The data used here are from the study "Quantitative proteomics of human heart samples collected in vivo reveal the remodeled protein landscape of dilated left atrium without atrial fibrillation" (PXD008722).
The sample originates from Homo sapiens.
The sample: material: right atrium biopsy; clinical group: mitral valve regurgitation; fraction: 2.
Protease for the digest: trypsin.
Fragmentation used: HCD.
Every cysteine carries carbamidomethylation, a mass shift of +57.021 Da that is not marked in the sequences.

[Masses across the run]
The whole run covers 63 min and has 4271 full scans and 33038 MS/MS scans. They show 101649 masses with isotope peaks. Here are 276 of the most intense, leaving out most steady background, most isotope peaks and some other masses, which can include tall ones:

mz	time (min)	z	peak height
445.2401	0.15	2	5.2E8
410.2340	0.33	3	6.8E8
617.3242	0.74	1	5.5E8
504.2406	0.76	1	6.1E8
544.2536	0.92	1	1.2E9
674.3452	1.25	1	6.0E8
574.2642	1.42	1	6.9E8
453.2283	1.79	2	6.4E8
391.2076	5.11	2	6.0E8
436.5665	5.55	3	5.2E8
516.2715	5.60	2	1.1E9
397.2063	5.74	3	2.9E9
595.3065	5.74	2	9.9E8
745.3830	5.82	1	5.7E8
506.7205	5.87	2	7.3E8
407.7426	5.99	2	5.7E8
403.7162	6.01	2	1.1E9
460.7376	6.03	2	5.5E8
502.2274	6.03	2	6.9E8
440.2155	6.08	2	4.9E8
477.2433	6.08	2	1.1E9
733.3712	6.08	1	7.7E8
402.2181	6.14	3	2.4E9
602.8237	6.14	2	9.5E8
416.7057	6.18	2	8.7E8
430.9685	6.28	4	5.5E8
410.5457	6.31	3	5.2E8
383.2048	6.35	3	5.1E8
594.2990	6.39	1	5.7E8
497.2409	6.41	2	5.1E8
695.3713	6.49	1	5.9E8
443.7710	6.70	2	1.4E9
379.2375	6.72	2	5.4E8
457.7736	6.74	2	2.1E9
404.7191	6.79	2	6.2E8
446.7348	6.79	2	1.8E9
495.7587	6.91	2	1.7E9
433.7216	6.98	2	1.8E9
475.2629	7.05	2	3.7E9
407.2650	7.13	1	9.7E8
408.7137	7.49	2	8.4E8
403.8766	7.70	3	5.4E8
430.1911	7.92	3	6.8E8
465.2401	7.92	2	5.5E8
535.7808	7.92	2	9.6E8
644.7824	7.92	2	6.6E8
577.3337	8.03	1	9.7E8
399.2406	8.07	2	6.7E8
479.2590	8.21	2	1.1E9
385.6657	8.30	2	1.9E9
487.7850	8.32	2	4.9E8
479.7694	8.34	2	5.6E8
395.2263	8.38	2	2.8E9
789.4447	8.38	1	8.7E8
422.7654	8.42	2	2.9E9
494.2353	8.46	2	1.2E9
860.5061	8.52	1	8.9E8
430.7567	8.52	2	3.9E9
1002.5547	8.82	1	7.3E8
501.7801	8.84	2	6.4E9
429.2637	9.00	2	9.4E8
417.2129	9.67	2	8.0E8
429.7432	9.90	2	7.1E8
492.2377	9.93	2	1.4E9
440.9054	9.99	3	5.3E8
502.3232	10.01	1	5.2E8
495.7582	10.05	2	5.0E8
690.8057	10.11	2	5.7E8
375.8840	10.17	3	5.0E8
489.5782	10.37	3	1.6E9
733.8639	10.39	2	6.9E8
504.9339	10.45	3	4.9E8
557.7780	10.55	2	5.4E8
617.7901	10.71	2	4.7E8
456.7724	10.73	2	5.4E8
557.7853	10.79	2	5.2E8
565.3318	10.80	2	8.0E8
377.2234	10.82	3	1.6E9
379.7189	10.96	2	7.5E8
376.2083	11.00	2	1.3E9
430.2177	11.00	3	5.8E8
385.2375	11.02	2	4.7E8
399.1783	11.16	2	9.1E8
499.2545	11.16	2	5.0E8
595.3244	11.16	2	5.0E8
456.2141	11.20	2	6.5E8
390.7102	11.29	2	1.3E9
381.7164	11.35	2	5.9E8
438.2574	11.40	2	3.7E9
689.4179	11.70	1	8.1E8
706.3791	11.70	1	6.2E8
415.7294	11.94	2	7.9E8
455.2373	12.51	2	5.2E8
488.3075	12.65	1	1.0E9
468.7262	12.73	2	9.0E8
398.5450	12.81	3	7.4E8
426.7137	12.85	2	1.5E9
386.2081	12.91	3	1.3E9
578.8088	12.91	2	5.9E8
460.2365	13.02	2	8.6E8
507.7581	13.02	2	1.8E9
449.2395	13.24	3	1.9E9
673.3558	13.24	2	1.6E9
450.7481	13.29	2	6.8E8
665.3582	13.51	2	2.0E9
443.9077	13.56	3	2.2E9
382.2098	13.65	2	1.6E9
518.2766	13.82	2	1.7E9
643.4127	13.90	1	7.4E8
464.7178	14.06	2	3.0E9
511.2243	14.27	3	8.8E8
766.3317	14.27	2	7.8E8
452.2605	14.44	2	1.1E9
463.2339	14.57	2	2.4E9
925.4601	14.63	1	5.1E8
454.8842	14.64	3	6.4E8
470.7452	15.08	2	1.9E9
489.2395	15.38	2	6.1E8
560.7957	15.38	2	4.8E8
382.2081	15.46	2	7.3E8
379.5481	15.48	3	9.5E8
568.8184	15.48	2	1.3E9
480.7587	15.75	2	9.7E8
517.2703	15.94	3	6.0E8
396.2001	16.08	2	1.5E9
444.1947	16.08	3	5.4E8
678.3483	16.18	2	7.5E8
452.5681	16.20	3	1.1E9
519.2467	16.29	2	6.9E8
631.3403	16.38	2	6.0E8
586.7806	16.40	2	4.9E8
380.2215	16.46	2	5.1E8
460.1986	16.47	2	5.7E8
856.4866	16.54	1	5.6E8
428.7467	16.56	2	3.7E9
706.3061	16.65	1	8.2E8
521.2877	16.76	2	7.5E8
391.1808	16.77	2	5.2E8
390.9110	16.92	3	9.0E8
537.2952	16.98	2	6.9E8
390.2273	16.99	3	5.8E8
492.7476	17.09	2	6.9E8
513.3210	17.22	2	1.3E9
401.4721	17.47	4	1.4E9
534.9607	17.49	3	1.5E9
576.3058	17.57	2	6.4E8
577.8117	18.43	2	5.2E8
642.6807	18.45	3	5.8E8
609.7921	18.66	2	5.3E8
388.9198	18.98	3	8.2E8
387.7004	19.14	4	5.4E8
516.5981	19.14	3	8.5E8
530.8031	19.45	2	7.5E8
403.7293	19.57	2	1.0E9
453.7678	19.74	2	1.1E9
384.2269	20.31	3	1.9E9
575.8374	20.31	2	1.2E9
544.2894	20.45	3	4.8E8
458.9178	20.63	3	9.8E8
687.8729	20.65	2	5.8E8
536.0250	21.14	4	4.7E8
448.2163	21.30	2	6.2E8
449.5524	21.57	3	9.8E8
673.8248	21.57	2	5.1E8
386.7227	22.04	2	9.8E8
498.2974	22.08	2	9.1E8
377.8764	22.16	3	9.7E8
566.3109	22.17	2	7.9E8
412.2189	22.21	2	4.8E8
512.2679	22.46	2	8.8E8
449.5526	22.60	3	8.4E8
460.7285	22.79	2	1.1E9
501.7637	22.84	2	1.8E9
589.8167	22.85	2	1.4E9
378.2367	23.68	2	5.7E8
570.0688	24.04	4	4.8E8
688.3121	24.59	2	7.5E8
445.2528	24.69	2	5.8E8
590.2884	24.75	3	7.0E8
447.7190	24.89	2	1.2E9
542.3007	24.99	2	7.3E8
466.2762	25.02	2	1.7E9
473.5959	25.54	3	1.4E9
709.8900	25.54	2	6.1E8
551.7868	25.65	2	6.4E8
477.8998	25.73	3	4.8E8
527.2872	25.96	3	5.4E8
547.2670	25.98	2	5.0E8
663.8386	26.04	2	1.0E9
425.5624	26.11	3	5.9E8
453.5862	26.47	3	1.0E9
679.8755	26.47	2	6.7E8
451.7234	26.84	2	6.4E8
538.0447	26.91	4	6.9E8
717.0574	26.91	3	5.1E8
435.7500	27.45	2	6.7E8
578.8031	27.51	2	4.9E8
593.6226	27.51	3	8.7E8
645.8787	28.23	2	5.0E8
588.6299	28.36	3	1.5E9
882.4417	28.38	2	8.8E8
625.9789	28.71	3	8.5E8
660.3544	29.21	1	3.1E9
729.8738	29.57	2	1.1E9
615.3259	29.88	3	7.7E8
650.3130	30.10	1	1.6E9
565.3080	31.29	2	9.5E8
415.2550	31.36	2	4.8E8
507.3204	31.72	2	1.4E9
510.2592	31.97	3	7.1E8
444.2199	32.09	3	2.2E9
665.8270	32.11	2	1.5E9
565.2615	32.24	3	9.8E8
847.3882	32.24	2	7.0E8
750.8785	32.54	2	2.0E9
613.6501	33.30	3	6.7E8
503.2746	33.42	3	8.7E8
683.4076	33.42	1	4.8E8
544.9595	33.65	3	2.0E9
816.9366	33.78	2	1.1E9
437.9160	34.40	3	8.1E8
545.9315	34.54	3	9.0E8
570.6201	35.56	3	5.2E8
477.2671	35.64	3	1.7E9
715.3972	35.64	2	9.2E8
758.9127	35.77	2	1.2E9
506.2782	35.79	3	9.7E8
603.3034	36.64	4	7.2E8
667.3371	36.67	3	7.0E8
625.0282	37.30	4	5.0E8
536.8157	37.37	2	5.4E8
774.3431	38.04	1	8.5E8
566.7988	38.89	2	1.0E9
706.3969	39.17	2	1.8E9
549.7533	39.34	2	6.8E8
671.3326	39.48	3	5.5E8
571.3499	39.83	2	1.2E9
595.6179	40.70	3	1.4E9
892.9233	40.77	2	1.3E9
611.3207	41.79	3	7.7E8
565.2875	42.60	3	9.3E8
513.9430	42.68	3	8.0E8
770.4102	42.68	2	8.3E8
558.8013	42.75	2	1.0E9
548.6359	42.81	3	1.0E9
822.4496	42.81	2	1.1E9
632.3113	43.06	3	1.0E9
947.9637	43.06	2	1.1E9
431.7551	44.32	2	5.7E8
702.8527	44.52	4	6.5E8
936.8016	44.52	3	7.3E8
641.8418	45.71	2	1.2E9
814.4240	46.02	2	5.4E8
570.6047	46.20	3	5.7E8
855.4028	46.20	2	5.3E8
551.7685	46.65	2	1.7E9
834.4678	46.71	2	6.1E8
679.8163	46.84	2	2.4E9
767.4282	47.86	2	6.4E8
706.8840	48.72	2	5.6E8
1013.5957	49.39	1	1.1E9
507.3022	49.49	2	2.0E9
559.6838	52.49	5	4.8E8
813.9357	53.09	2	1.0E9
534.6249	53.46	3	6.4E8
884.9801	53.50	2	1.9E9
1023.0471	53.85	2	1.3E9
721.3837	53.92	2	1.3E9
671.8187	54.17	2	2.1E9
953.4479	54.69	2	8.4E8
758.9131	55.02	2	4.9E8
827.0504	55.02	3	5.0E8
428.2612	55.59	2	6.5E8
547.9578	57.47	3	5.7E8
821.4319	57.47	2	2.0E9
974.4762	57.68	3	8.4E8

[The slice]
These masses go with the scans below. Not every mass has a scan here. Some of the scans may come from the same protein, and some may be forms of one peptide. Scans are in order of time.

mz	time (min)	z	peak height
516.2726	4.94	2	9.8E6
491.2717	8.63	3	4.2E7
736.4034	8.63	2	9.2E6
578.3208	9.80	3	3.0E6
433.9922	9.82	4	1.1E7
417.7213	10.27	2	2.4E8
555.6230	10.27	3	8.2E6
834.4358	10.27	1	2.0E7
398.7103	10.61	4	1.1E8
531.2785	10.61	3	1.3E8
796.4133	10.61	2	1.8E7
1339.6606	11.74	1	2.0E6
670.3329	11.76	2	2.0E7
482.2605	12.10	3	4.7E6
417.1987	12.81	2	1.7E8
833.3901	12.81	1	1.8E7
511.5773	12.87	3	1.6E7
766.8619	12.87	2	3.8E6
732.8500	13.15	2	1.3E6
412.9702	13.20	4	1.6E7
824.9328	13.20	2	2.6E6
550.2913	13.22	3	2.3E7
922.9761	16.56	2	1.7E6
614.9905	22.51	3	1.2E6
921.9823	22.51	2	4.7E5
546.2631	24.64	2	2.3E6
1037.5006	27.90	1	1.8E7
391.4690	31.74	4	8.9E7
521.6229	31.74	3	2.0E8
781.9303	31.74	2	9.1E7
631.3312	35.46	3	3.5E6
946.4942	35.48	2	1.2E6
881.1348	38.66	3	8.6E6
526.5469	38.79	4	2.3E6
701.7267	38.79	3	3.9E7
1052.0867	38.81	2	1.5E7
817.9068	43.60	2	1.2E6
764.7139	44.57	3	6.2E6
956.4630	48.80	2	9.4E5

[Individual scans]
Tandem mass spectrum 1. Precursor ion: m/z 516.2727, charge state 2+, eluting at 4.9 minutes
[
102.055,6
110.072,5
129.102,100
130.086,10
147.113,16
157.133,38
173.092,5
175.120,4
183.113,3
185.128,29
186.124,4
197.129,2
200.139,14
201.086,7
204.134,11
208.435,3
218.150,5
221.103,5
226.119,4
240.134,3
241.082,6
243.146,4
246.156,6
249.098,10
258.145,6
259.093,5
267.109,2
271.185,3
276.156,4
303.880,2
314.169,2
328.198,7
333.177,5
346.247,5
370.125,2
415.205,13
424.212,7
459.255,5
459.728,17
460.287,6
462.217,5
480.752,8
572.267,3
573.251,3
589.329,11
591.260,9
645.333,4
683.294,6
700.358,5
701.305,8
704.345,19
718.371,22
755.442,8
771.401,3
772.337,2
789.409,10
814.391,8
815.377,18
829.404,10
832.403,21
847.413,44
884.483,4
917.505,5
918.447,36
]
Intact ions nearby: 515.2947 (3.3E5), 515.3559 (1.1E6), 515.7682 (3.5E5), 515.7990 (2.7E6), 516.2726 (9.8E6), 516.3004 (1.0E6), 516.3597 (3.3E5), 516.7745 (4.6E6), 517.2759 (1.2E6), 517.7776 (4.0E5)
Peak assignments: 147.113 y1, 218.150 y2, 346.247 y3, 460.287 y4, 589.329 y5, 718.371 y6, 847.413 y7, 424.212 y7^2, 918.447 y8, 459.728 y8^2, 185.128 b2, 314.169 b3, 814.391 b7, 129.102 y1-H2O, 130.086 y1-NH3, 200.139 y2-H2O, 700.358 y6-H2O, 829.404 y7-H2O, 415.205 y7-H2O^2, 157.133 a2, 173.092 AE-CO internal, 201.086 AE internal, 241.082 EE-H2O internal, 243.146 NK internal, 259.093 EE internal, 102.055 imm(E)
Call: LAEEENKAK 99%

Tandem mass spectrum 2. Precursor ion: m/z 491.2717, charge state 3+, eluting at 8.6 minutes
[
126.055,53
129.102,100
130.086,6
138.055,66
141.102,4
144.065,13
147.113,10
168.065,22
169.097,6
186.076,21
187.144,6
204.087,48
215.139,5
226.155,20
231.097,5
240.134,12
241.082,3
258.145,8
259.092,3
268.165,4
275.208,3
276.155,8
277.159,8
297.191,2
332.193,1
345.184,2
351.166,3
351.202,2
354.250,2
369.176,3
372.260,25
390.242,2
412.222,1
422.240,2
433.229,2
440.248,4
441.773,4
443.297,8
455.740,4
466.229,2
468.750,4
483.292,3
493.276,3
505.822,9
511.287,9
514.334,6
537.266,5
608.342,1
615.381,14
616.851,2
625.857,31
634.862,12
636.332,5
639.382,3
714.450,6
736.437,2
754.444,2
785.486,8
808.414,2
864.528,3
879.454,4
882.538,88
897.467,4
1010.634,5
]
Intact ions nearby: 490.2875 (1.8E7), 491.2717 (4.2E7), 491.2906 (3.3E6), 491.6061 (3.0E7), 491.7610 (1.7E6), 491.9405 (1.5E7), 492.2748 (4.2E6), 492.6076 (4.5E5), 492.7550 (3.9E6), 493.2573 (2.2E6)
Peak assignments: 147.113 y1, 275.208 y2, 372.260 y3, 443.297 y4, 514.334 y5, 615.381 y6, 714.450 y7, 785.486 y8, 882.538 y9, 441.773 y9^2, 1010.634 y10, 505.822 y10^2, 259.092 b2, 897.467 b9, 129.102 y1-H2O, 130.086 y1-NH3, 354.250 y3-H2O, 864.528 y9-H2O, 241.082 b2-H2O, 369.176 b3-H2O, 466.229 b4-H2O, 537.266 b5-H2O, 636.332 b6-H2O, 808.414 b8-H2O, 879.454 b9-H2O, 231.097 a2, 138.055 ox HexNAc fragment, 144.065 ox HexNAc fragment, 168.065 ox HexNAc-2H2O, 186.076 ox HexNAc-H2O, 204.087 ox HexNAc, 634.862 Y0^2, 141.102 PA-CO internal, 169.097 PA internal, 226.155 KP internal, 240.134 AAP internal, 258.145 EK internal, 268.165 PAV internal, 297.191 KPA internal, 440.248 PAVTA internal, 511.287 PAVTAA internal
Call: EEKPAVT(+203.08)AAPKK 90%

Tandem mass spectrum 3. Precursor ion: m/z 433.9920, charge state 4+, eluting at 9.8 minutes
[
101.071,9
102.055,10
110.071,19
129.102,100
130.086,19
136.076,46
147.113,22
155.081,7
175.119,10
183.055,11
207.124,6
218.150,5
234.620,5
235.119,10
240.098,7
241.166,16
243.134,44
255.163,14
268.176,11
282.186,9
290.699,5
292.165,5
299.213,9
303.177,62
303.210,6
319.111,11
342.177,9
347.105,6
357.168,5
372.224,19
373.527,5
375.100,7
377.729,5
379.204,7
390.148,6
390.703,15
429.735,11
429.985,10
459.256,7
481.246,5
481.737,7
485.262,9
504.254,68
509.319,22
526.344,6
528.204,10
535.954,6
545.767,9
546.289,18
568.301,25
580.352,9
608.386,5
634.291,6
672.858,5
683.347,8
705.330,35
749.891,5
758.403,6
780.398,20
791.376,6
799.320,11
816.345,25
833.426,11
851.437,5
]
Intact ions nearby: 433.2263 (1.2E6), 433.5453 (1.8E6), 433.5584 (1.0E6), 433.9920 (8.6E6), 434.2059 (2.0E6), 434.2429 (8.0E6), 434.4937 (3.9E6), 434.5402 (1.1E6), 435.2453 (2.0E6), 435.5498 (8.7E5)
Peak assignments: 147.113 y1, 218.150 y2, 372.224 y4, 459.256 y5, 546.289 y6, 683.347 y7, 342.177 y7^2, 780.398 y8, 390.703 y8^2, 851.437 y9, 526.344 b4, 377.729 b6^2, 758.403 b14^2, 129.102 y1-H2O, 130.086 y1-NH3, 833.426 y9-H2O, 481.246 y10-H2O^2, 481.737 y10-NH3^2, 545.767 y11-H2O^2, 268.176 b2-NH3, 509.319 b4-NH3, 255.163 b4-NH3^2, 608.386 b5-NH3, 672.858 b12-NH3^2, 749.891 b14-NH3^2, 429.735 precursor-NH3^4, 101.071 imm(Q), 102.055 imm(E), 110.071 imm(H), 429.985 precursor-NH3^4 M+1
Call: KRLQVEQAPHSSPGAK 99%

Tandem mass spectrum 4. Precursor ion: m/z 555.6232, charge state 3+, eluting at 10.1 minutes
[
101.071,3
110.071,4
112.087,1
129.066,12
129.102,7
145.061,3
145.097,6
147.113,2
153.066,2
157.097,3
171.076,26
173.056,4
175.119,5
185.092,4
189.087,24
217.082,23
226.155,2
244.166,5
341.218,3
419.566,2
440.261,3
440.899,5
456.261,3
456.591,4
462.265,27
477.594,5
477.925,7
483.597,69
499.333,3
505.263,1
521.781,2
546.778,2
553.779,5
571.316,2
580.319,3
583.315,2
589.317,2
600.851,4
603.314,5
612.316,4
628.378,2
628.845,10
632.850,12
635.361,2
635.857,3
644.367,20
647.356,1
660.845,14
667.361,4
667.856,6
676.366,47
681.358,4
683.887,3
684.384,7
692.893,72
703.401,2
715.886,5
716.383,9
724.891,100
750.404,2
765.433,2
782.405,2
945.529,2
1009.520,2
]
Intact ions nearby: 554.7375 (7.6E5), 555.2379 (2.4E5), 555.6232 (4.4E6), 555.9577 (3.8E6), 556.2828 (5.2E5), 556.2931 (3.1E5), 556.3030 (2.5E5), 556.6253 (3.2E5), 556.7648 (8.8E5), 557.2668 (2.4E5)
Peak assignments: 147.113 y1, 244.166 y2, 499.333 y4, 628.378 y5, 765.433 y6, 1009.520 y8, 505.263 y8^2, 583.315 y9^2, 632.850 y10^2, 676.366 y11^2, 724.891 y12^2, 483.597 y12^3, 782.405 y13^2, 217.082 b2, 129.102 y1-H2O, 226.155 y2-H2O, 945.529 y8-CH4SO, 600.851 y10-CH4SO^2, 644.367 y11-CH4SO^2, 667.361 y11-H2O^2, 667.856 y11-NH3^2, 692.893 y12-CH4SO^2, 715.886 y12-H2O^2, 716.383 y12-NH3^2, 750.404 y13-CH4SO^2, 189.087 a2, 157.097 PS-CO internal, 185.092 PS internal, 440.261 PSVR internal, 110.071 imm(H), 112.087 imm(R-NH3)
Call: TDPSVRPM(+15.99)HERVPK 99%

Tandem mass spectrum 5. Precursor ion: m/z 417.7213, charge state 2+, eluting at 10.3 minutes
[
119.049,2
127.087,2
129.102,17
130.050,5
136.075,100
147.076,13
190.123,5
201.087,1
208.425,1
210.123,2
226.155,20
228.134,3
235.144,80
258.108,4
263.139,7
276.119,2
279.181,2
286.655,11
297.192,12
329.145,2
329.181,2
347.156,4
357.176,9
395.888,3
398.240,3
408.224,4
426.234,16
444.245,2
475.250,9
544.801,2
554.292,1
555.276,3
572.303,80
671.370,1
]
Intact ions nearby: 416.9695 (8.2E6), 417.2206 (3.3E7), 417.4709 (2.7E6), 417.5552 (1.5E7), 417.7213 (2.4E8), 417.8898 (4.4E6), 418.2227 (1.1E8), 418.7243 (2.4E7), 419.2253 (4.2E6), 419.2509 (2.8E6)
Peak assignments: 147.076 y1, 276.119 y2, 347.156 y3, 475.250 y4, 572.303 y5, 286.655 y5^2, 671.370 y6, 263.139 b2, 130.050 y1-NH3, 258.108 y2-H2O, 329.145 y3-H2O, 554.292 y5-H2O, 555.276 y5-NH3, 235.144 a2, 201.087 AE internal, 226.155 PK internal, 297.192 PKA internal, 329.181 KAE internal, 426.234 PKAE internal, 136.075 imm(Y)
Call: YVPKAEQ 99%

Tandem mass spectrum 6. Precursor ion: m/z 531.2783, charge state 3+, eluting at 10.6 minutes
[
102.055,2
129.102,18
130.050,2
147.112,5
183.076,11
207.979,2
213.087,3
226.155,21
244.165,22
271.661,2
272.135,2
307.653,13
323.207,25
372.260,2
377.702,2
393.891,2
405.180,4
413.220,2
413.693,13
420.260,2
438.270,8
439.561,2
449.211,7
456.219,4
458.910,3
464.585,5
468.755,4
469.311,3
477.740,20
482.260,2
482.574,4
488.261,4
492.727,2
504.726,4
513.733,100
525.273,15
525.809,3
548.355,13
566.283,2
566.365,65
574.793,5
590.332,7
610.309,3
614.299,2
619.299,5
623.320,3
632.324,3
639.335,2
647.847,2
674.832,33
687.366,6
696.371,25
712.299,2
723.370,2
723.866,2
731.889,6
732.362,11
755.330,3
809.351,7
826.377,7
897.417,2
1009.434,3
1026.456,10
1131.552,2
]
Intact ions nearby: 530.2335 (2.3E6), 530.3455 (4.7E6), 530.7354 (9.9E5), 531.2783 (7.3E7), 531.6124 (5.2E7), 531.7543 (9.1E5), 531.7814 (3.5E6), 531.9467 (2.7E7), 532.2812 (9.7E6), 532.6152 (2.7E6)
Peak assignments: 147.112 y1, 244.165 y2, 372.260 y3, 469.311 y4, 566.365 y5, 525.809 y9^2, 590.332 y10^2, 647.847 y11^2, 696.371 y12^2, 464.585 y12^3, 731.889 y13^2, 488.261 y13^3, 130.050 b1, 755.330 b7, 456.219 b8^2, 1026.456 b9, 513.733 b9^2, 674.832 b12^2, 129.102 y1-H2O, 226.155 y2-H2O, 639.335 y11-NH3^2, 687.366 y12-H2O^2, 183.076 b2-H2O, 1009.434 b9-NH3, 504.726 b9-H2O^2, 102.055 a1, 525.273 precursor-H2O^3, 213.087 PD internal, 272.135 RD internal, 323.207 PPK internal, 420.260 PPKP internal
Call: (+42.01)-SAPDEGRRDPPKPK 99%

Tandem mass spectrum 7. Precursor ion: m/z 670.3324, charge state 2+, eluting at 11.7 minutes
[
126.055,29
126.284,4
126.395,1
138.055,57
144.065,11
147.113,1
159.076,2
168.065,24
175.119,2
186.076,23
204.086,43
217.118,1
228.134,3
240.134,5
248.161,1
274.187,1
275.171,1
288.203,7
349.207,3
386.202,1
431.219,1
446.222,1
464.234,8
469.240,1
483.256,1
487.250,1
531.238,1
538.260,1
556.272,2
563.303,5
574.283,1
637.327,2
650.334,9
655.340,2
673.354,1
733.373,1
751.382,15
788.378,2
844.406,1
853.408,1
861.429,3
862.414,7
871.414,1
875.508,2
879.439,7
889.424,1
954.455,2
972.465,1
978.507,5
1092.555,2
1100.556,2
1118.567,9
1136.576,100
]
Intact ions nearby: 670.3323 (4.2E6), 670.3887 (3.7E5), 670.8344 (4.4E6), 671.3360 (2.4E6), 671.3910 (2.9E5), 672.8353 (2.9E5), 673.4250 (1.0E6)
Peak assignments: 147.113 y1, 248.161 y2, 349.207 y3, 464.234 y4, 563.303 y5, 650.334 y6, 751.382 y7, 879.439 y8, 978.507 y9, 159.076 b2, 386.202 b4, 487.250 b5, 574.283 b6, 673.354 b7, 788.378 b8, 889.424 b9, 446.222 y4-H2O, 733.373 y7-H2O, 861.429 y8-H2O, 862.414 y8-NH3, 431.219 y8-H2O^2, 240.134 b3-H2O, 469.240 b5-H2O, 556.272 b6-H2O, 655.340 b7-H2O, 871.414 b9-H2O, 972.465 b10-H2O, 138.055 ox HexNAc fragment, 144.065 ox HexNAc fragment, 168.065 ox HexNAc-2H2O, 186.076 ox HexNAc-H2O, 204.086 ox HexNAc, 1136.576 Y0, 228.134 VQ internal
Call: GTVQTSVDTTK with O-linked sugar of composition HexNAc1 (+203.079 Da) (unlocalised) 90%

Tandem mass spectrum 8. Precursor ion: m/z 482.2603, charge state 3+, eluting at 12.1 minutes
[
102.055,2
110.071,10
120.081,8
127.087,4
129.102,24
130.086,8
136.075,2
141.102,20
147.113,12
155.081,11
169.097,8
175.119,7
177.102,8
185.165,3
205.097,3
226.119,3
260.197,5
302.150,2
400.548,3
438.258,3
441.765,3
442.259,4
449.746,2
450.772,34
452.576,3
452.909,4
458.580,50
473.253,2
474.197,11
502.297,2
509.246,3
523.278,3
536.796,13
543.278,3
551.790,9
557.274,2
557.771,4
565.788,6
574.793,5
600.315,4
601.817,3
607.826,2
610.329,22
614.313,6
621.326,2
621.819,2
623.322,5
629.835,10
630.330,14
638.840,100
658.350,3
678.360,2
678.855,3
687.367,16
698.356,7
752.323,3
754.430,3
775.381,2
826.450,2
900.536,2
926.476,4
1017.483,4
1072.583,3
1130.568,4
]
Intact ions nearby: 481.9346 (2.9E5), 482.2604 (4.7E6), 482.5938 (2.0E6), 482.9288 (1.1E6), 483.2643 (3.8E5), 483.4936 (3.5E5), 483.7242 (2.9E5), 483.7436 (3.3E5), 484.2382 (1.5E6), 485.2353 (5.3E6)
Peak assignments: 147.113 y1, 260.197 y2, 502.297 y4, 900.536 y7, 450.772 y7^2, 1072.583 y9, 536.796 y9^2, 610.329 y10^2, 638.840 y11^2, 687.367 y12^2, 458.580 y12^3, 169.097 b2, 226.119 b3, 129.102 y1-H2O, 130.086 y1-NH3, 442.259 y7-NH3^2, 601.817 y10-NH3^2, 629.835 y11-H2O^2, 630.330 y11-NH3^2, 678.360 y12-H2O^2, 678.855 y12-NH3^2, 141.102 a2, 127.087 PG-CO internal, 155.081 PG internal, 177.102 GF-CO internal, 205.097 GF internal, 302.150 PGF internal, 474.197 PGFGD internal, 120.081 imm(F)
Call: APGFGDNRKNQLK 99%

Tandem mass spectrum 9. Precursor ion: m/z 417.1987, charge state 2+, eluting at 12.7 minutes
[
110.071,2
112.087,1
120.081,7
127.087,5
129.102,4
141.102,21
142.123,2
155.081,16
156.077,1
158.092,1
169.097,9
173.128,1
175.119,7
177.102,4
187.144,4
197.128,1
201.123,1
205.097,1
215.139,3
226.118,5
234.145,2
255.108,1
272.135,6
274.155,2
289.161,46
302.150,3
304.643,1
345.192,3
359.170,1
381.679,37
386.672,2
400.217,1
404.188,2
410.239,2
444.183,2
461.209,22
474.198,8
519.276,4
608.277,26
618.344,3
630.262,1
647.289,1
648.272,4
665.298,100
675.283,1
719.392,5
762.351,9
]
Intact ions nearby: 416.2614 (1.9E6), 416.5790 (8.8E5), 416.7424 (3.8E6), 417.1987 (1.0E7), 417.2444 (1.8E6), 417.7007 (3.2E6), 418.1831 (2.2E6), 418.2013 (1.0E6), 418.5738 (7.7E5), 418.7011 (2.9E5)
Compared with scan 8, this peptide measures about 611.38 Da lighter. Shared peaks include scan 8's b2 and b3. Moved by the same mass, divided by the ion's charge: that scan's y7 to 289.161 (y2 here), y9 to 461.209 (y4 here), y10^2 to 304.643 (y5^2 here), y12^2 to 381.679 (y7^2 here).
Peak assignments: 175.119 y1, 289.161 y2, 404.188 y3, 461.209 y4, 608.277 y5, 304.643 y5^2, 665.298 y6, 762.351 y7, 381.679 y7^2, 169.097 b2, 226.118 b3, 158.092 y1-NH3, 272.135 y2-NH3, 444.183 y4-NH3, 647.289 y6-H2O, 648.272 y6-NH3, 141.102 a2, 127.087 PG-CO internal, 155.081 PG internal, 177.102 GF-CO internal, 205.097 GF internal, 302.150 PGF internal, 359.170 PGFG internal, 474.198 PGFGD internal, 112.087 imm(R-NH3), 120.081 imm(F)
Call: APGFGDNR 99%

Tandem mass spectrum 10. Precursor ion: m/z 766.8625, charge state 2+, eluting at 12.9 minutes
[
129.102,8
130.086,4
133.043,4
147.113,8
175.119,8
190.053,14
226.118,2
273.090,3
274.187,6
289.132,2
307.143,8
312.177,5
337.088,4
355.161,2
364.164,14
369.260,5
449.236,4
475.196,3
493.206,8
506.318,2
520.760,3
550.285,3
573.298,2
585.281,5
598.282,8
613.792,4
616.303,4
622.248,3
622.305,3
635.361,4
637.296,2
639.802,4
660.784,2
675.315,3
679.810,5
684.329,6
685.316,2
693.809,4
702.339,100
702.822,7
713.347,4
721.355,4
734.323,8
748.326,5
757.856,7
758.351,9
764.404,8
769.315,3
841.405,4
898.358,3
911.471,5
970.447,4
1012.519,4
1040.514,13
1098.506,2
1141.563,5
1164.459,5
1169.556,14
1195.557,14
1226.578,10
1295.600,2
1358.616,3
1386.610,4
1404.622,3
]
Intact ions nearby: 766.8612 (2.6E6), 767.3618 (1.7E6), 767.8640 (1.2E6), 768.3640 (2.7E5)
Peak assignments: 147.113 y1, 307.143 y2, 364.164 y3, 493.206 y4, 622.248 y5, 769.315 y6, 898.358 y7, 1164.459 y9, 660.784 y10^2, 369.260 b3, 506.318 b4, 635.361 b5, 764.404 b6, 911.471 b7, 1040.514 b8, 520.760 b8^2, 1169.556 b9, 585.281 b9^2, 1226.578 b10, 613.792 b10^2, 1386.610 b11, 693.809 b11^2, 129.102 y1-H2O, 130.086 y1-NH3, 289.132 y2-H2O, 475.196 y4-H2O, 1012.519 a8, 1141.563 a9, 1358.616 a11, 757.856 precursor-H2O^2, 758.351 precursor-NH3^2, 133.043 imm(C(cam))
Call: VLRHEEFEEGCK 99%

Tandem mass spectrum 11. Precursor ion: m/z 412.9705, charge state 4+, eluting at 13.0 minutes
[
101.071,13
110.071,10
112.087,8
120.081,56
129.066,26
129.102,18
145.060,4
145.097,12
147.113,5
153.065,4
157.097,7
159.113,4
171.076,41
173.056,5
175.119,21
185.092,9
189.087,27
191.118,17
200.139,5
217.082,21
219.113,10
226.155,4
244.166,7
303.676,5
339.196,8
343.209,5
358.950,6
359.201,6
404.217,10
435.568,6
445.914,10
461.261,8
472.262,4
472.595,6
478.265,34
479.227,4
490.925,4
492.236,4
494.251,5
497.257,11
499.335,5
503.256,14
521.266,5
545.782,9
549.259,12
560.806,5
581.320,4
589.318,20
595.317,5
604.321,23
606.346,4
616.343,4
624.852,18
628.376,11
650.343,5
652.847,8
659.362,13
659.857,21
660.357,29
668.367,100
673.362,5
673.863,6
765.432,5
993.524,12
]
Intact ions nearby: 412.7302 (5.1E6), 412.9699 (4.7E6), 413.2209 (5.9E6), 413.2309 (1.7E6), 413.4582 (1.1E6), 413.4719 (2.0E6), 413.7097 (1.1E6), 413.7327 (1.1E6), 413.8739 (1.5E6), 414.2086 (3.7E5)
Relative to scan 4, this peptide measures about 15.99 Da lighter. Shared peaks include that scan's b2, y1, y2, y4, y5 and y6. Moved by the same mass, divided by the ion's charge: scan 4's y8 to 993.524, y10^2 to 624.852, y11^2 to 668.367, y12^3 to 478.265.
Peak assignments: 147.113 y1, 244.166 y2, 499.335 y4, 628.376 y5, 765.432 y6, 993.524 y8, 624.852 y10^2, 668.367 y11^2, 445.914 y11^3, 478.265 y12^3, 358.950 y12^4, 217.082 b2, 129.102 y1-H2O, 226.155 y2-H2O, 616.343 y10-NH3^2, 659.362 y11-H2O^2, 659.857 y11-NH3^2, 189.087 a2, 343.209 SVR internal, 110.071 imm(H), 112.087 imm(R-NH3), 359.201 y12^4 M+1, 660.357 y11-NH3^2 M+1
Call: TDPSVRPMHERVPK 99%

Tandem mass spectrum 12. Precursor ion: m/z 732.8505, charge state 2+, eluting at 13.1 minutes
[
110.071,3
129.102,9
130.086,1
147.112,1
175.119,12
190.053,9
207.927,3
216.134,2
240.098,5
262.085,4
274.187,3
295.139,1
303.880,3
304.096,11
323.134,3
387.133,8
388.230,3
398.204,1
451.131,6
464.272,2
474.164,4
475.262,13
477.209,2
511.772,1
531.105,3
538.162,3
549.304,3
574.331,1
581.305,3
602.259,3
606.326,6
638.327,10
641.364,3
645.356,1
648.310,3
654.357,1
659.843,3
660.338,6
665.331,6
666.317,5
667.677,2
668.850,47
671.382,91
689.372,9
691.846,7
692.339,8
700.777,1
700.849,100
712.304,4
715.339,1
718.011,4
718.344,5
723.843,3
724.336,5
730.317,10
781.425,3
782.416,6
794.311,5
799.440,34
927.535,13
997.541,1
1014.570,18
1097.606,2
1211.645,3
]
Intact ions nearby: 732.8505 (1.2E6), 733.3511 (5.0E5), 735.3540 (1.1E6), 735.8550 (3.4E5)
Peak assignments: 175.119 y1, 274.187 y2, 388.230 y3, 475.262 y4, 574.331 y5, 671.382 y6, 799.440 y7, 927.535 y8, 464.272 y8^2, 1014.570 y9, 581.305 y10^2, 638.327 y11^2, 190.053 b1, 304.096 b2, 451.131 b3, 538.162 b4, 794.311 b6, 654.357 y6-NH3, 781.425 y7-H2O, 782.416 y7-NH3, 997.541 y9-NH3, 1097.606 y10-CH4SO, 549.304 y10-CH4SO^2, 1211.645 y11-CH4SO, 606.326 y11-CH4SO^2, 240.098 b2-CH4SO, 387.133 b3-CH4SO, 474.164 b4-CH4SO, 602.259 b5-CH4SO, 730.317 b6-CH4SO, 700.849 precursor-CH4SO^2, 723.843 precursor-H2O^2, 724.336 precursor-NH3^2, 216.134 SK internal, 262.085 NM(+15.99) internal, 398.204 PVSN internal, 477.209 NM(+15.99)SK internal
Call: (+42.01)-M(+15.99)NM(+15.99)SKQPVSNVR 99%

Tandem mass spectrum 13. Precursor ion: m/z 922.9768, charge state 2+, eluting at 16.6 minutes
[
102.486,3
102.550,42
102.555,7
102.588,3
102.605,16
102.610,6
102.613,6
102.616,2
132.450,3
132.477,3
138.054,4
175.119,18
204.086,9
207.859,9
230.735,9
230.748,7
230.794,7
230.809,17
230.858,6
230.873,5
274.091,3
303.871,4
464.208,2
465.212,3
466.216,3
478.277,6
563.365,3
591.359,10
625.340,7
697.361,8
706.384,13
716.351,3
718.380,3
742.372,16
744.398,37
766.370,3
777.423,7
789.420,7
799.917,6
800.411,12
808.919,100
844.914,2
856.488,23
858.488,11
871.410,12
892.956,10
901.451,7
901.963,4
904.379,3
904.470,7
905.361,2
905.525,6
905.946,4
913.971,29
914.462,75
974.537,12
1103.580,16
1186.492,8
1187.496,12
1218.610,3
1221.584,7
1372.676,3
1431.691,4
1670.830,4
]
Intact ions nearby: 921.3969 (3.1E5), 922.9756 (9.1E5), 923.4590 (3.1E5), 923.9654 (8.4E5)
Peak assignments: no ion series assigned
Call: no confident match

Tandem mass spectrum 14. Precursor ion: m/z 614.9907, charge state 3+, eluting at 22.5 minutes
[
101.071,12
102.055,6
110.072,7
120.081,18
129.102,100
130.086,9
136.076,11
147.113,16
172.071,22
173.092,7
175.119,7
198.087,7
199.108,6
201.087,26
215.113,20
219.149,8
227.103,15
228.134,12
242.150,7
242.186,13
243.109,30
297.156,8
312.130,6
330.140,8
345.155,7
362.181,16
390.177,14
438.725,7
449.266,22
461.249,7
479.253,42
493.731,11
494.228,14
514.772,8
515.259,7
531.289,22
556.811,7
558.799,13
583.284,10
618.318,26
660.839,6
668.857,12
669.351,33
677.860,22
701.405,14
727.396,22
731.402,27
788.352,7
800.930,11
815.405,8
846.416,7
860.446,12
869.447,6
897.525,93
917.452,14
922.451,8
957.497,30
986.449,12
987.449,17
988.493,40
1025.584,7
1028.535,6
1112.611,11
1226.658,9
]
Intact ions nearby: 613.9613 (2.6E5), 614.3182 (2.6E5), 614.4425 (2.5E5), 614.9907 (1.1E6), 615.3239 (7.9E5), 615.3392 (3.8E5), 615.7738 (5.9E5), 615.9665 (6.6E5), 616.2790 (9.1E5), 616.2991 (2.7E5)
Peak assignments: 147.113 y1, 701.405 y8, 897.525 y10, 449.266 y10^2, 1025.584 y11, 1112.611 y12, 556.811 y12^2, 1226.658 y13, 677.860 y14^2, 727.396 y15^2, 800.930 y16^2, 172.071 b3, 243.109 b4, 390.177 b5, 129.102 y1-H2O, 130.086 y1-NH3, 668.857 y14-H2O^2, 669.351 y14-NH3^2, 215.113 a4, 362.181 a5, 312.130 QNS-H2O internal, 330.140 QNS internal, 101.071 imm(Q), 120.081 imm(F)
Call: GGGAFVQNSQPVAVRGGGGK 99%

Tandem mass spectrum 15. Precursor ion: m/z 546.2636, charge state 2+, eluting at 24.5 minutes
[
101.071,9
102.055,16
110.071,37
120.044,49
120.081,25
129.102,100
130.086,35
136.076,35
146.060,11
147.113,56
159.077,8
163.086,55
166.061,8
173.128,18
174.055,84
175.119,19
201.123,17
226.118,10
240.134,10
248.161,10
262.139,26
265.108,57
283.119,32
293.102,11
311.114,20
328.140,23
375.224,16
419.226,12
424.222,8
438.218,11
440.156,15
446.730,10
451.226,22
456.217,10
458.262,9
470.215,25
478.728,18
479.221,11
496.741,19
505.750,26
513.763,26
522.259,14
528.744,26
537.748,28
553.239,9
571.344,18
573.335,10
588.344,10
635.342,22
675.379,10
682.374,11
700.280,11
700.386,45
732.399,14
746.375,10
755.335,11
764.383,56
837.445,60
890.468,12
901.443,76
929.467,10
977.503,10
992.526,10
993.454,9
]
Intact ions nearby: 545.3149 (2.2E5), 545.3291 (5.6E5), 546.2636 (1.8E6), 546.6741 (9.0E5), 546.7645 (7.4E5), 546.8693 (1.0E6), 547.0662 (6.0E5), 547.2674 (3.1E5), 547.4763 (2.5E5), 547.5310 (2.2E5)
Peak assignments: 147.113 y1, 262.139 y2, 375.224 y3, 522.259 y4, 635.342 y5, 764.383 y6, 901.443 y7, 451.226 y7^2, 328.140 b2, 129.102 y1-H2O, 130.086 y1-NH3, 458.262 y4-CH4SO, 571.344 y5-CH4SO, 700.386 y6-CH4SO, 746.375 y6-H2O, 837.445 y7-CH4SO, 419.226 y7-CH4SO^2, 163.086 a1, 537.748 precursor-NH3^2, 102.055 imm(E), 110.071 imm(H)
Call: W(+3.99)HELM(+15.99)LDK 90%

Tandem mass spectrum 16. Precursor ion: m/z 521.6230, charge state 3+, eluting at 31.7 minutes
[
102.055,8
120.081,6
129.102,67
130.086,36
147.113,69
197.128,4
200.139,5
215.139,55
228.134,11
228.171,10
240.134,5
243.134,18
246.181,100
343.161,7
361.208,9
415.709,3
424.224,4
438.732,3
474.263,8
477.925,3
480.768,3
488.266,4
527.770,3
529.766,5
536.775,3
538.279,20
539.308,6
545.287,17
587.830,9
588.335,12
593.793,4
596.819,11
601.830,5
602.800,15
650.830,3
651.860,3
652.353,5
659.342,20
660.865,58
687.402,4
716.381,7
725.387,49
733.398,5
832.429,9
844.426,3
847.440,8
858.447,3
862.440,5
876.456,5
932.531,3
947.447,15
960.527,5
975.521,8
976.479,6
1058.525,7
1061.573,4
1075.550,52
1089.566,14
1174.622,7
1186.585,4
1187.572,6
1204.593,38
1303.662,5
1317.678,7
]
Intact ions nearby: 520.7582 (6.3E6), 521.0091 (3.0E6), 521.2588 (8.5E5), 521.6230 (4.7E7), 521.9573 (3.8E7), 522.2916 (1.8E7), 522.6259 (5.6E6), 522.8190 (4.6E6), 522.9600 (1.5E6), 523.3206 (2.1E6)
Peak assignments: 147.113 y1, 246.181 y2, 361.208 y3, 588.335 y5, 687.402 y6, 539.308 y9^2, 596.819 y10^2, 660.865 y11^2, 725.387 y12^2, 243.134 b2, 876.456 b7, 438.732 b7^2, 975.521 b8, 488.266 b8^2, 1089.566 b9, 545.287 b9^2, 601.830 b10^2, 1317.678 b11, 659.342 b11^2, 129.102 y1-H2O, 130.086 y1-NH3, 228.171 y2-H2O, 1174.622 y10-H2O, 651.860 y11-H2O^2, 652.353 y11-NH3^2, 716.381 y12-H2O^2, 858.447 b7-H2O, 536.775 b9-NH3^2, 650.830 b11-NH3^2, 215.139 a2, 1061.573 a9, 200.139 NL-CO internal, 228.134 NL internal, 343.161 NLD internal, 102.055 imm(E), 120.081 imm(F)
Call: LEKDRFSVNLDVK 99%

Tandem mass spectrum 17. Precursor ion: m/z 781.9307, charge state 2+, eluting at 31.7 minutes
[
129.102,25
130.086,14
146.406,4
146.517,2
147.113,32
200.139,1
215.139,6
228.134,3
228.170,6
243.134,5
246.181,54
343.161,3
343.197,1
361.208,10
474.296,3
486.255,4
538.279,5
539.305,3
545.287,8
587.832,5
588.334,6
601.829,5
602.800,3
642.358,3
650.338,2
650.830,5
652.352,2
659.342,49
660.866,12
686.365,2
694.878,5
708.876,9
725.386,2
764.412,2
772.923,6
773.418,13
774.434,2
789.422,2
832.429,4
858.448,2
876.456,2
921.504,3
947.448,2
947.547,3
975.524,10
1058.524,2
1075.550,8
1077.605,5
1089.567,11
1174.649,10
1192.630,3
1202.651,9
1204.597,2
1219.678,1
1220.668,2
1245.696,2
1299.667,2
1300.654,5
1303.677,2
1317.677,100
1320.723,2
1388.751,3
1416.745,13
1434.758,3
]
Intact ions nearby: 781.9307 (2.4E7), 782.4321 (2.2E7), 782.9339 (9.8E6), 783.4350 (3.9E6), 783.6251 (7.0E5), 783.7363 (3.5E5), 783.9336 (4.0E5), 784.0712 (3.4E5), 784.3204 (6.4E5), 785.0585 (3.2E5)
Same neutral mass as scan 16, in a different charge state and at about the same time. Recurring here: scan 16's b11^2, y1, y2, y3, y5, y9^2, y11^2 and y12^2.
Peak assignments: 147.113 y1, 246.181 y2, 361.208 y3, 474.296 y4, 588.334 y5, 774.434 y7, 921.504 y8, 1077.605 y9, 539.305 y9^2, 1192.630 y10, 1320.723 y11, 660.866 y11^2, 725.386 y12^2, 243.134 b2, 486.255 b4, 642.358 b5, 789.422 b6, 876.456 b7, 975.524 b8, 1089.567 b9, 545.287 b9^2, 1202.651 b10, 601.829 b10^2, 1317.677 b11, 659.342 b11^2, 1416.745 b12, 708.876 b12^2, 129.102 y1-H2O, 130.086 y1-NH3, 228.170 y2-H2O, 343.197 y3-H2O, 652.352 y11-NH3^2, 858.448 b7-H2O, 1299.667 b11-H2O, 1300.654 b11-NH3, 650.338 b11-H2O^2, 650.830 b11-NH3^2, 215.139 a2, 1174.649 a10, 1388.751 a12, 772.923 precursor-H2O^2, 773.418 precursor-NH3^2, 200.139 NL-CO internal, 228.134 NL internal, 343.161 NLD internal
Call: LEKDRFSVNLDVK 99%

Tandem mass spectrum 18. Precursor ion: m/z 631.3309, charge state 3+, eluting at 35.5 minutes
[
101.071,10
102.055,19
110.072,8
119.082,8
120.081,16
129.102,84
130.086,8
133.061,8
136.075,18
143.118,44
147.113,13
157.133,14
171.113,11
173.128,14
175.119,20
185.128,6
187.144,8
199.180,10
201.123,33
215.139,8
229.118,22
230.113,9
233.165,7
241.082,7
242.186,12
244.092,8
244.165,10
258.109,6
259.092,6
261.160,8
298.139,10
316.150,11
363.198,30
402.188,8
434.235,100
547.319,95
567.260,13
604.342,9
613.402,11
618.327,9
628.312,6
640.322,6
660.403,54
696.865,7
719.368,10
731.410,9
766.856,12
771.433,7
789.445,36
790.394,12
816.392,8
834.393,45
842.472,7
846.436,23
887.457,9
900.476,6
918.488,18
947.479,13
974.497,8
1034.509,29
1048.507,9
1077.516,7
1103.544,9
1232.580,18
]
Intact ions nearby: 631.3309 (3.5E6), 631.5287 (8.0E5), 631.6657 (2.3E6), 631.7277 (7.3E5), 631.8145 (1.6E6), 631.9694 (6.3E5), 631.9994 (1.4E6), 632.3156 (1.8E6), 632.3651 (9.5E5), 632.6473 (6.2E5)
Peak assignments: 175.119 y1, 363.198 y3, 434.235 y4, 547.319 y5, 660.403 y6, 789.445 y7, 918.488 y8, 242.186 b2, 618.327 b5, 731.410 b6, 846.436 b7, 974.497 b8, 1103.544 b9, 1232.580 b10, 771.433 y7-H2O, 900.476 y8-H2O, 157.133 LA-CO internal, 185.128 LA internal, 201.123 LD-CO internal, 229.118 LD internal, 230.113 TQ internal, 241.082 EE-H2O internal, 244.092 DQ internal, 258.109 QE internal, 259.092 EE internal, 101.071 imm(Q), 102.055 imm(E)
Call: LKTQM(+15.99)LDQEELLASTR 99%

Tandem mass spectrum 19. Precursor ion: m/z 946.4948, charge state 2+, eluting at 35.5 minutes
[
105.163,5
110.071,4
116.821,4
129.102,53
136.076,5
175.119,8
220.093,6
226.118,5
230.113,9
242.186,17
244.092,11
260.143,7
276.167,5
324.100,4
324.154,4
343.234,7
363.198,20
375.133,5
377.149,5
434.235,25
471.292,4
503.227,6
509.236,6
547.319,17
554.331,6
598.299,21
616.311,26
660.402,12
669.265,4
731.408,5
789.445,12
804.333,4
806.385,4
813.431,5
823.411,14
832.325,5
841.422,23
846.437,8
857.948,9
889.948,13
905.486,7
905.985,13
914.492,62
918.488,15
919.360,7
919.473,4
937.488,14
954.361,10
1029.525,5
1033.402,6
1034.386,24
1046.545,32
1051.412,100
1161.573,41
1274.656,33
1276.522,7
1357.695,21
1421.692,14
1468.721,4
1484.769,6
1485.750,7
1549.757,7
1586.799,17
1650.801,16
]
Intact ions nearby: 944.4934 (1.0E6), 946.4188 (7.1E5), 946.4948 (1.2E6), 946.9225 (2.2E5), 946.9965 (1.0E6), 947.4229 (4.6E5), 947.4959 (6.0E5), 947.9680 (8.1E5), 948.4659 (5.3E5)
The same neutral mass as scan 18, in a different charge state and at about the same time. The peaks in common include scan 18's b7, y1, y3, y4, y5, y6, y7 and y8.
Peak assignments: 175.119 y1, 276.167 y2, 363.198 y3, 434.235 y4, 547.319 y5, 660.402 y6, 789.445 y7, 918.488 y8, 1046.545 y9, 1161.573 y10, 1274.656 y11, 1421.692 y12, 1549.757 y13, 1650.801 y14, 889.948 y15^2, 242.186 b2, 343.234 b3, 471.292 b4, 731.408 b6, 846.437 b7, 1029.525 y9-NH3, 1357.695 y12-CH4SO, 1485.750 y13-CH4SO, 1586.799 y14-CH4SO, 857.948 y15-CH4SO^2, 554.331 b5-CH4SO, 914.492 precursor-CH4SO^2, 937.488 precursor-H2O^2, 377.149 TQM(+15.99) internal
Call: LKTQM(+15.99)LDQEELLASTR 99%
Likely co-fragmented peptide: ENMKLPQPPEGQCYSN, 2+, precursor 946.42. Ions: 220.093 y2, 244.092 b2, 375.133 b3, 503.227 b4, 616.311 b5, 841.422 b7, 954.361 y8, 1051.412 y9, 1276.522 y11

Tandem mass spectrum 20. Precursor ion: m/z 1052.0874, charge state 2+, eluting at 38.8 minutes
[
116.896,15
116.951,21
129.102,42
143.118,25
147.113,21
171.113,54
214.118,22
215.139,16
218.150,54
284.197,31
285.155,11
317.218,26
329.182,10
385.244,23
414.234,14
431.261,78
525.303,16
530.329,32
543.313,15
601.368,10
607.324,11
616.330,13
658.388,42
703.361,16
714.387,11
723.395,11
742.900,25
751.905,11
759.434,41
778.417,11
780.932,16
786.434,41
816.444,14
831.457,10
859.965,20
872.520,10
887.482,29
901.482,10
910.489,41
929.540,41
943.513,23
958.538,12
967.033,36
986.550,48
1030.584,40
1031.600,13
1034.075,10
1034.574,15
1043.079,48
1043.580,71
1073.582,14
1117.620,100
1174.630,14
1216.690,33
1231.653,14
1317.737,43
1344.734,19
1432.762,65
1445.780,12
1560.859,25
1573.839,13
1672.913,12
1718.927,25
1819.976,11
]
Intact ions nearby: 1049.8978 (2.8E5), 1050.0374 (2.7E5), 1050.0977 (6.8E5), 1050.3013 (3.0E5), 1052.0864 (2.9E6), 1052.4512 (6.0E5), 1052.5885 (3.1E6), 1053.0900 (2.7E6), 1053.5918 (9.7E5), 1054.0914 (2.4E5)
Peak assignments: 147.113 y1, 218.150 y2, 317.218 y3, 431.261 y4, 530.329 y5, 601.368 y6, 658.388 y7, 759.434 y8, 872.520 y9, 929.540 y10, 1030.584 y11, 1117.620 y12, 1216.690 y13, 1317.737 y14, 1432.762 y15, 1560.859 y16, 780.932 y16^2, 831.457 y17^2, 1718.927 y18, 859.965 y18^2, 1819.976 y19, 910.489 y19^2, 967.033 y20^2, 171.113 b2, 284.197 b3, 385.244 b4, 543.313 b6, 786.434 b8, 887.482 b9, 986.550 b10, 1073.582 b11, 1174.630 b12, 1231.653 b13, 616.330 b13^2, 1344.734 b14, 1445.780 b15, 723.395 b15^2, 751.905 b16^2, 1573.839 b17, 1672.913 b18, 943.513 b20^2, 129.102 y1-H2O, 414.234 y4-NH3, 901.482 y19-H2O^2, 525.303 b6-H2O, 607.324 b13-H2O^2, 714.387 b15-H2O^2, 742.900 b16-H2O^2, 778.417 b17-H2O^2, 143.118 a2, 1043.079 precursor-H2O^2, 1043.580 precursor-NH3^2, 214.118 VN internal, 215.139 LT internal, 285.155 AVN internal, 329.182 GLTG internal
Call: AVLTGTKDTVSTGLTGAVNVAK 99%

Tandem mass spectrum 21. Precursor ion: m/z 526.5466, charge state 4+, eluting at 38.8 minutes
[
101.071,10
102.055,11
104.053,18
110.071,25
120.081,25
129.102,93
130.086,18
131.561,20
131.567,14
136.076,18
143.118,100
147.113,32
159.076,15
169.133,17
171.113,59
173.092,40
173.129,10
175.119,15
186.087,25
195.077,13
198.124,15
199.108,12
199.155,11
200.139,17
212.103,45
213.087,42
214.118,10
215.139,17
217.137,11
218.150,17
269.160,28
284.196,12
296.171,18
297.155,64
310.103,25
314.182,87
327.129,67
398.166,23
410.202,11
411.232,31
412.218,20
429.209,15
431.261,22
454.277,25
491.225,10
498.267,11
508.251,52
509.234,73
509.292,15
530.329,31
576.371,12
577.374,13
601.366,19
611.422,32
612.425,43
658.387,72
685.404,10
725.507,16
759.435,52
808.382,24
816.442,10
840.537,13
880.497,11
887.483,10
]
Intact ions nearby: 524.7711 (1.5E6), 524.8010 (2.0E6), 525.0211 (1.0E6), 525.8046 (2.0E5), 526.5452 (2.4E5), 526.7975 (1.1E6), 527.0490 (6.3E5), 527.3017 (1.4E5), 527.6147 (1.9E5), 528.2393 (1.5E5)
The same neutral mass as scan 20, at another charge and at about the same time. The peaks in common include scan 20's b9, y1, y2, y4, y5, y6, y7 and y8.
Peak assignments: 147.113 y1, 218.150 y2, 431.261 y4, 530.329 y5, 601.366 y6, 658.387 y7, 759.435 y8, 171.113 b2, 284.196 b3, 887.483 b9, 129.102 y1-H2O, 130.086 y1-NH3, 200.139 y2-H2O, 143.118 a2
Call: AVLTGTKDTVSTGLTGAVNVAK 90%

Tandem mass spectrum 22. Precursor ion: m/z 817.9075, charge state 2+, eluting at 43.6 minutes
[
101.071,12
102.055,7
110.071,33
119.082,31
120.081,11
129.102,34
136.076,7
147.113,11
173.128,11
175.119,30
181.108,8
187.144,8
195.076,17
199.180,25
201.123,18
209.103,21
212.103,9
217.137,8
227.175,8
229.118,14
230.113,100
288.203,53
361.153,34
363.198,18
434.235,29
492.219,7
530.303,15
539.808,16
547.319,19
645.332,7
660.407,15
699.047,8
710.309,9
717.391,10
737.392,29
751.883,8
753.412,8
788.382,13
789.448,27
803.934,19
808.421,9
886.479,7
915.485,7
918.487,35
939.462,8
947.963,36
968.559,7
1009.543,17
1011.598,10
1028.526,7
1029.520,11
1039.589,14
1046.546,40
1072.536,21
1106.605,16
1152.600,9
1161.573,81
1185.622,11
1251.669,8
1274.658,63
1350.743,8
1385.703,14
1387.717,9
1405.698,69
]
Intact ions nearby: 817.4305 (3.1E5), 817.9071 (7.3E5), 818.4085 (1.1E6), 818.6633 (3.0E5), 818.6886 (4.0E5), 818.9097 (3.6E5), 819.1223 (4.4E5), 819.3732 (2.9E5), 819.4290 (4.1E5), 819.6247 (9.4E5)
Compared with scan 18, this peptide measures about 257.17 Da lighter. Shared peaks include scan 18's y1, y3, y4, y5, y6, y7 and y8. Shifted by that mass: that scan's b5 to 361.153 (b3 here).
Peak assignments: 175.119 y1, 363.198 y3, 434.235 y4, 547.319 y5, 660.407 y6, 789.448 y7, 918.487 y8, 1046.546 y9, 1161.573 y10, 1274.658 y11, 1405.698 y12, 230.113 b2, 361.153 b3, 1028.526 y9-H2O, 1029.520 y9-NH3, 212.103 b2-H2O, 199.180 LL-CO internal, 201.123 LD-CO internal, 227.175 LL internal, 229.118 LD internal, 101.071 imm(Q), 102.055 imm(E)
Call: TQMLDQEELLASTR 99%

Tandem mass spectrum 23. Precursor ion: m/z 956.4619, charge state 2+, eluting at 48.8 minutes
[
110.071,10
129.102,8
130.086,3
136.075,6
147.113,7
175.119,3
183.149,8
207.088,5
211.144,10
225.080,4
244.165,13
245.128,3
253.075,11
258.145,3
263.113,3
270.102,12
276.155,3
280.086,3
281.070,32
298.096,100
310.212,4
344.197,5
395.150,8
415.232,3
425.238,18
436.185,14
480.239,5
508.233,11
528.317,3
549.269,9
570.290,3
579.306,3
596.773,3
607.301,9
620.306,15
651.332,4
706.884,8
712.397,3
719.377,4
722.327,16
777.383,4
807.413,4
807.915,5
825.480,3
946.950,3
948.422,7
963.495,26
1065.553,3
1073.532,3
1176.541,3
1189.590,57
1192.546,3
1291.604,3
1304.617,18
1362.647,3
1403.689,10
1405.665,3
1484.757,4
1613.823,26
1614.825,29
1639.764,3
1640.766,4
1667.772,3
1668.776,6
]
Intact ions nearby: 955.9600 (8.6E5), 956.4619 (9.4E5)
Peak assignments: 147.113 y1, 276.155 y2, 436.185 y3, 549.269 y4, 620.306 y5, 719.377 y6, 963.495 y8, 1189.590 y10, 1304.617 y11, 1403.689 y12, 1613.823 y14, 807.413 y14^2, 298.096 b2, 395.150 b3, 508.233 b4, 607.301 b5, 722.327 b6, 948.422 b8, 1192.546 b10, 596.773 b10^2, 1291.604 b11, 1362.647 b12, 129.102 y1-H2O, 130.086 y1-NH3, 258.145 y2-H2O, 280.086 b2-H2O, 270.102 a2, 480.239 a4, 579.306 a5, 946.950 precursor-H2O^2, 183.149 PL-CO internal, 211.144 PL internal, 245.128 PF internal, 310.212 PLV internal, 344.197 PFV internal, 415.232 PFVA internal, 425.238 PLVD internal, 528.317 PFVAL internal, 570.290 PEPFV internal, 651.332 PLVDPE internal, 110.071 imm(H), 807.915 y14^2 M+1, 1614.825 y14 M+1
Call: CHPLVDPEPFVALCEK as its M+1 isotope 99%

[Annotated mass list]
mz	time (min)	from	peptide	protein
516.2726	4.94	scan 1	LAEEENKAK	FKBP4
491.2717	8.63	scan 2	EEKPAVT(+203.08)AAPKK	CRYAB
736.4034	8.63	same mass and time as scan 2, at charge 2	EEKPAVT(+203.08)AAPKK	CRYAB
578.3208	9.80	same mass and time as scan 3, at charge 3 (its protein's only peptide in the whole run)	KRLQVEQAPHSSPGAK	HDDC3 (rests on one peptide)
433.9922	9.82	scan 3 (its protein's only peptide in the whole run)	KRLQVEQAPHSSPGAK	HDDC3 (rests on one peptide)
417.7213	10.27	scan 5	YVPKAEQ	SMPX
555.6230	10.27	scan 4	TDPSVRPM(+15.99)HERVPK	OCIAD1
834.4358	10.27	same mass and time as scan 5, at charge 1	YVPKAEQ	SMPX
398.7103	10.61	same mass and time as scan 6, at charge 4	(+42.01)-SAPDEGRRDPPKPK	PLIN4
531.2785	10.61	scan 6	(+42.01)-SAPDEGRRDPPKPK	PLIN4
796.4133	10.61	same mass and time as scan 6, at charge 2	(+42.01)-SAPDEGRRDPPKPK	PLIN4
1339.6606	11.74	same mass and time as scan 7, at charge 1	GTVQTSVDTTK plus O-linked sugar of composition HexNAc1 (+203.079 Da), site not determined	PLIN4
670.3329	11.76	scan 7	GTVQTSVDTTK + O-linked sugar of composition HexNAc1 (+203.079 Da) (site open)	PLIN4
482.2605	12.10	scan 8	APGFGDNRKNQLK	HSPD1
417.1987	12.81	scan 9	APGFGDNR	HSPD1
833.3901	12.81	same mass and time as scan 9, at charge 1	APGFGDNR	HSPD1
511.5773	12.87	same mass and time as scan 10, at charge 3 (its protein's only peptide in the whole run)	VLRHEEFEEGCK	GLOD4 (or a close relative) (rests on one peptide)
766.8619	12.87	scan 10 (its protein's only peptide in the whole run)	VLRHEEFEEGCK	GLOD4 (or a close relative) (rests on one peptide)
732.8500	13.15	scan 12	(+42.01)-M(+15.99)NM(+15.99)SKQPVSNVR	SMPX
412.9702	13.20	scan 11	TDPSVRPMHERVPK	OCIAD1
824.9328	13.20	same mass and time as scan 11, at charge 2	TDPSVRPMHERVPK	OCIAD1
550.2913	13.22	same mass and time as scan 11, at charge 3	TDPSVRPMHERVPK	OCIAD1
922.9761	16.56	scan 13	unknown	-
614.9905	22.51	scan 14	GGGAFVQNSQPVAVRGGGGK	KIF5B
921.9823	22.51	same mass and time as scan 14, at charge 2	GGGAFVQNSQPVAVRGGGGK	KIF5B
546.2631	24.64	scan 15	W(+3.99)HELM(+15.99)LDK	ASAH1
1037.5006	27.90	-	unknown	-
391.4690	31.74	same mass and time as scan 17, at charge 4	LEKDRFSVNLDVK	CRYAB
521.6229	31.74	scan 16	LEKDRFSVNLDVK	CRYAB
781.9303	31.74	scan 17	LEKDRFSVNLDVK	CRYAB
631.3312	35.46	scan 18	LKTQM(+15.99)LDQEELLASTR	KIF5B
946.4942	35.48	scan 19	LKTQM(+15.99)LDQEELLASTR	KIF5B
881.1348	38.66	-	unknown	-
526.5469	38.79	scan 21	AVLTGTKDTVSTGLTGAVNVAK	PLIN4
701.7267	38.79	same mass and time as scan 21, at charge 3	AVLTGTKDTVSTGLTGAVNVAK	PLIN4
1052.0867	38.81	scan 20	AVLTGTKDTVSTGLTGAVNVAK	PLIN4
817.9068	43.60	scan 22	TQMLDQEELLASTR	KIF5B
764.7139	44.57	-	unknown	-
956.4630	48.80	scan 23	CHPLVDPEPFVALCEK as its M+1 isotope	VWF

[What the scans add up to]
- Scans 2, 16 and 17: 2 peptides of Alpha-crystallin B chain (CRYAB, P02511). These scans cover residues 70-82 and 164-175 of its 175 residues.
- Scans 5 and 12: 2 peptides of Small muscular protein (SMPX, Q9UHP9). These scans cover residues 1-12 and 82-88 of its 88 residues.
- Scans 6, 7, 20 and 21: 3 peptides of Perilipin-4 (PLIN4, Q96Q06). These scans cover residues 2-15, 163-184 and 713-723 of its 1371 residues.
- Scans 8 and 9: 2 peptides of 60 kDa heat shock protein, mitochondrial (HSPD1, P10809). These scans cover residues 302-314 of its 573 residues.
- Scans 14, 18, 19 and 22: 3 peptides of Kinesin-1 heavy chain (KIF5B, P33176). These scans cover residues 449-464 and 942-961 of its 963 residues.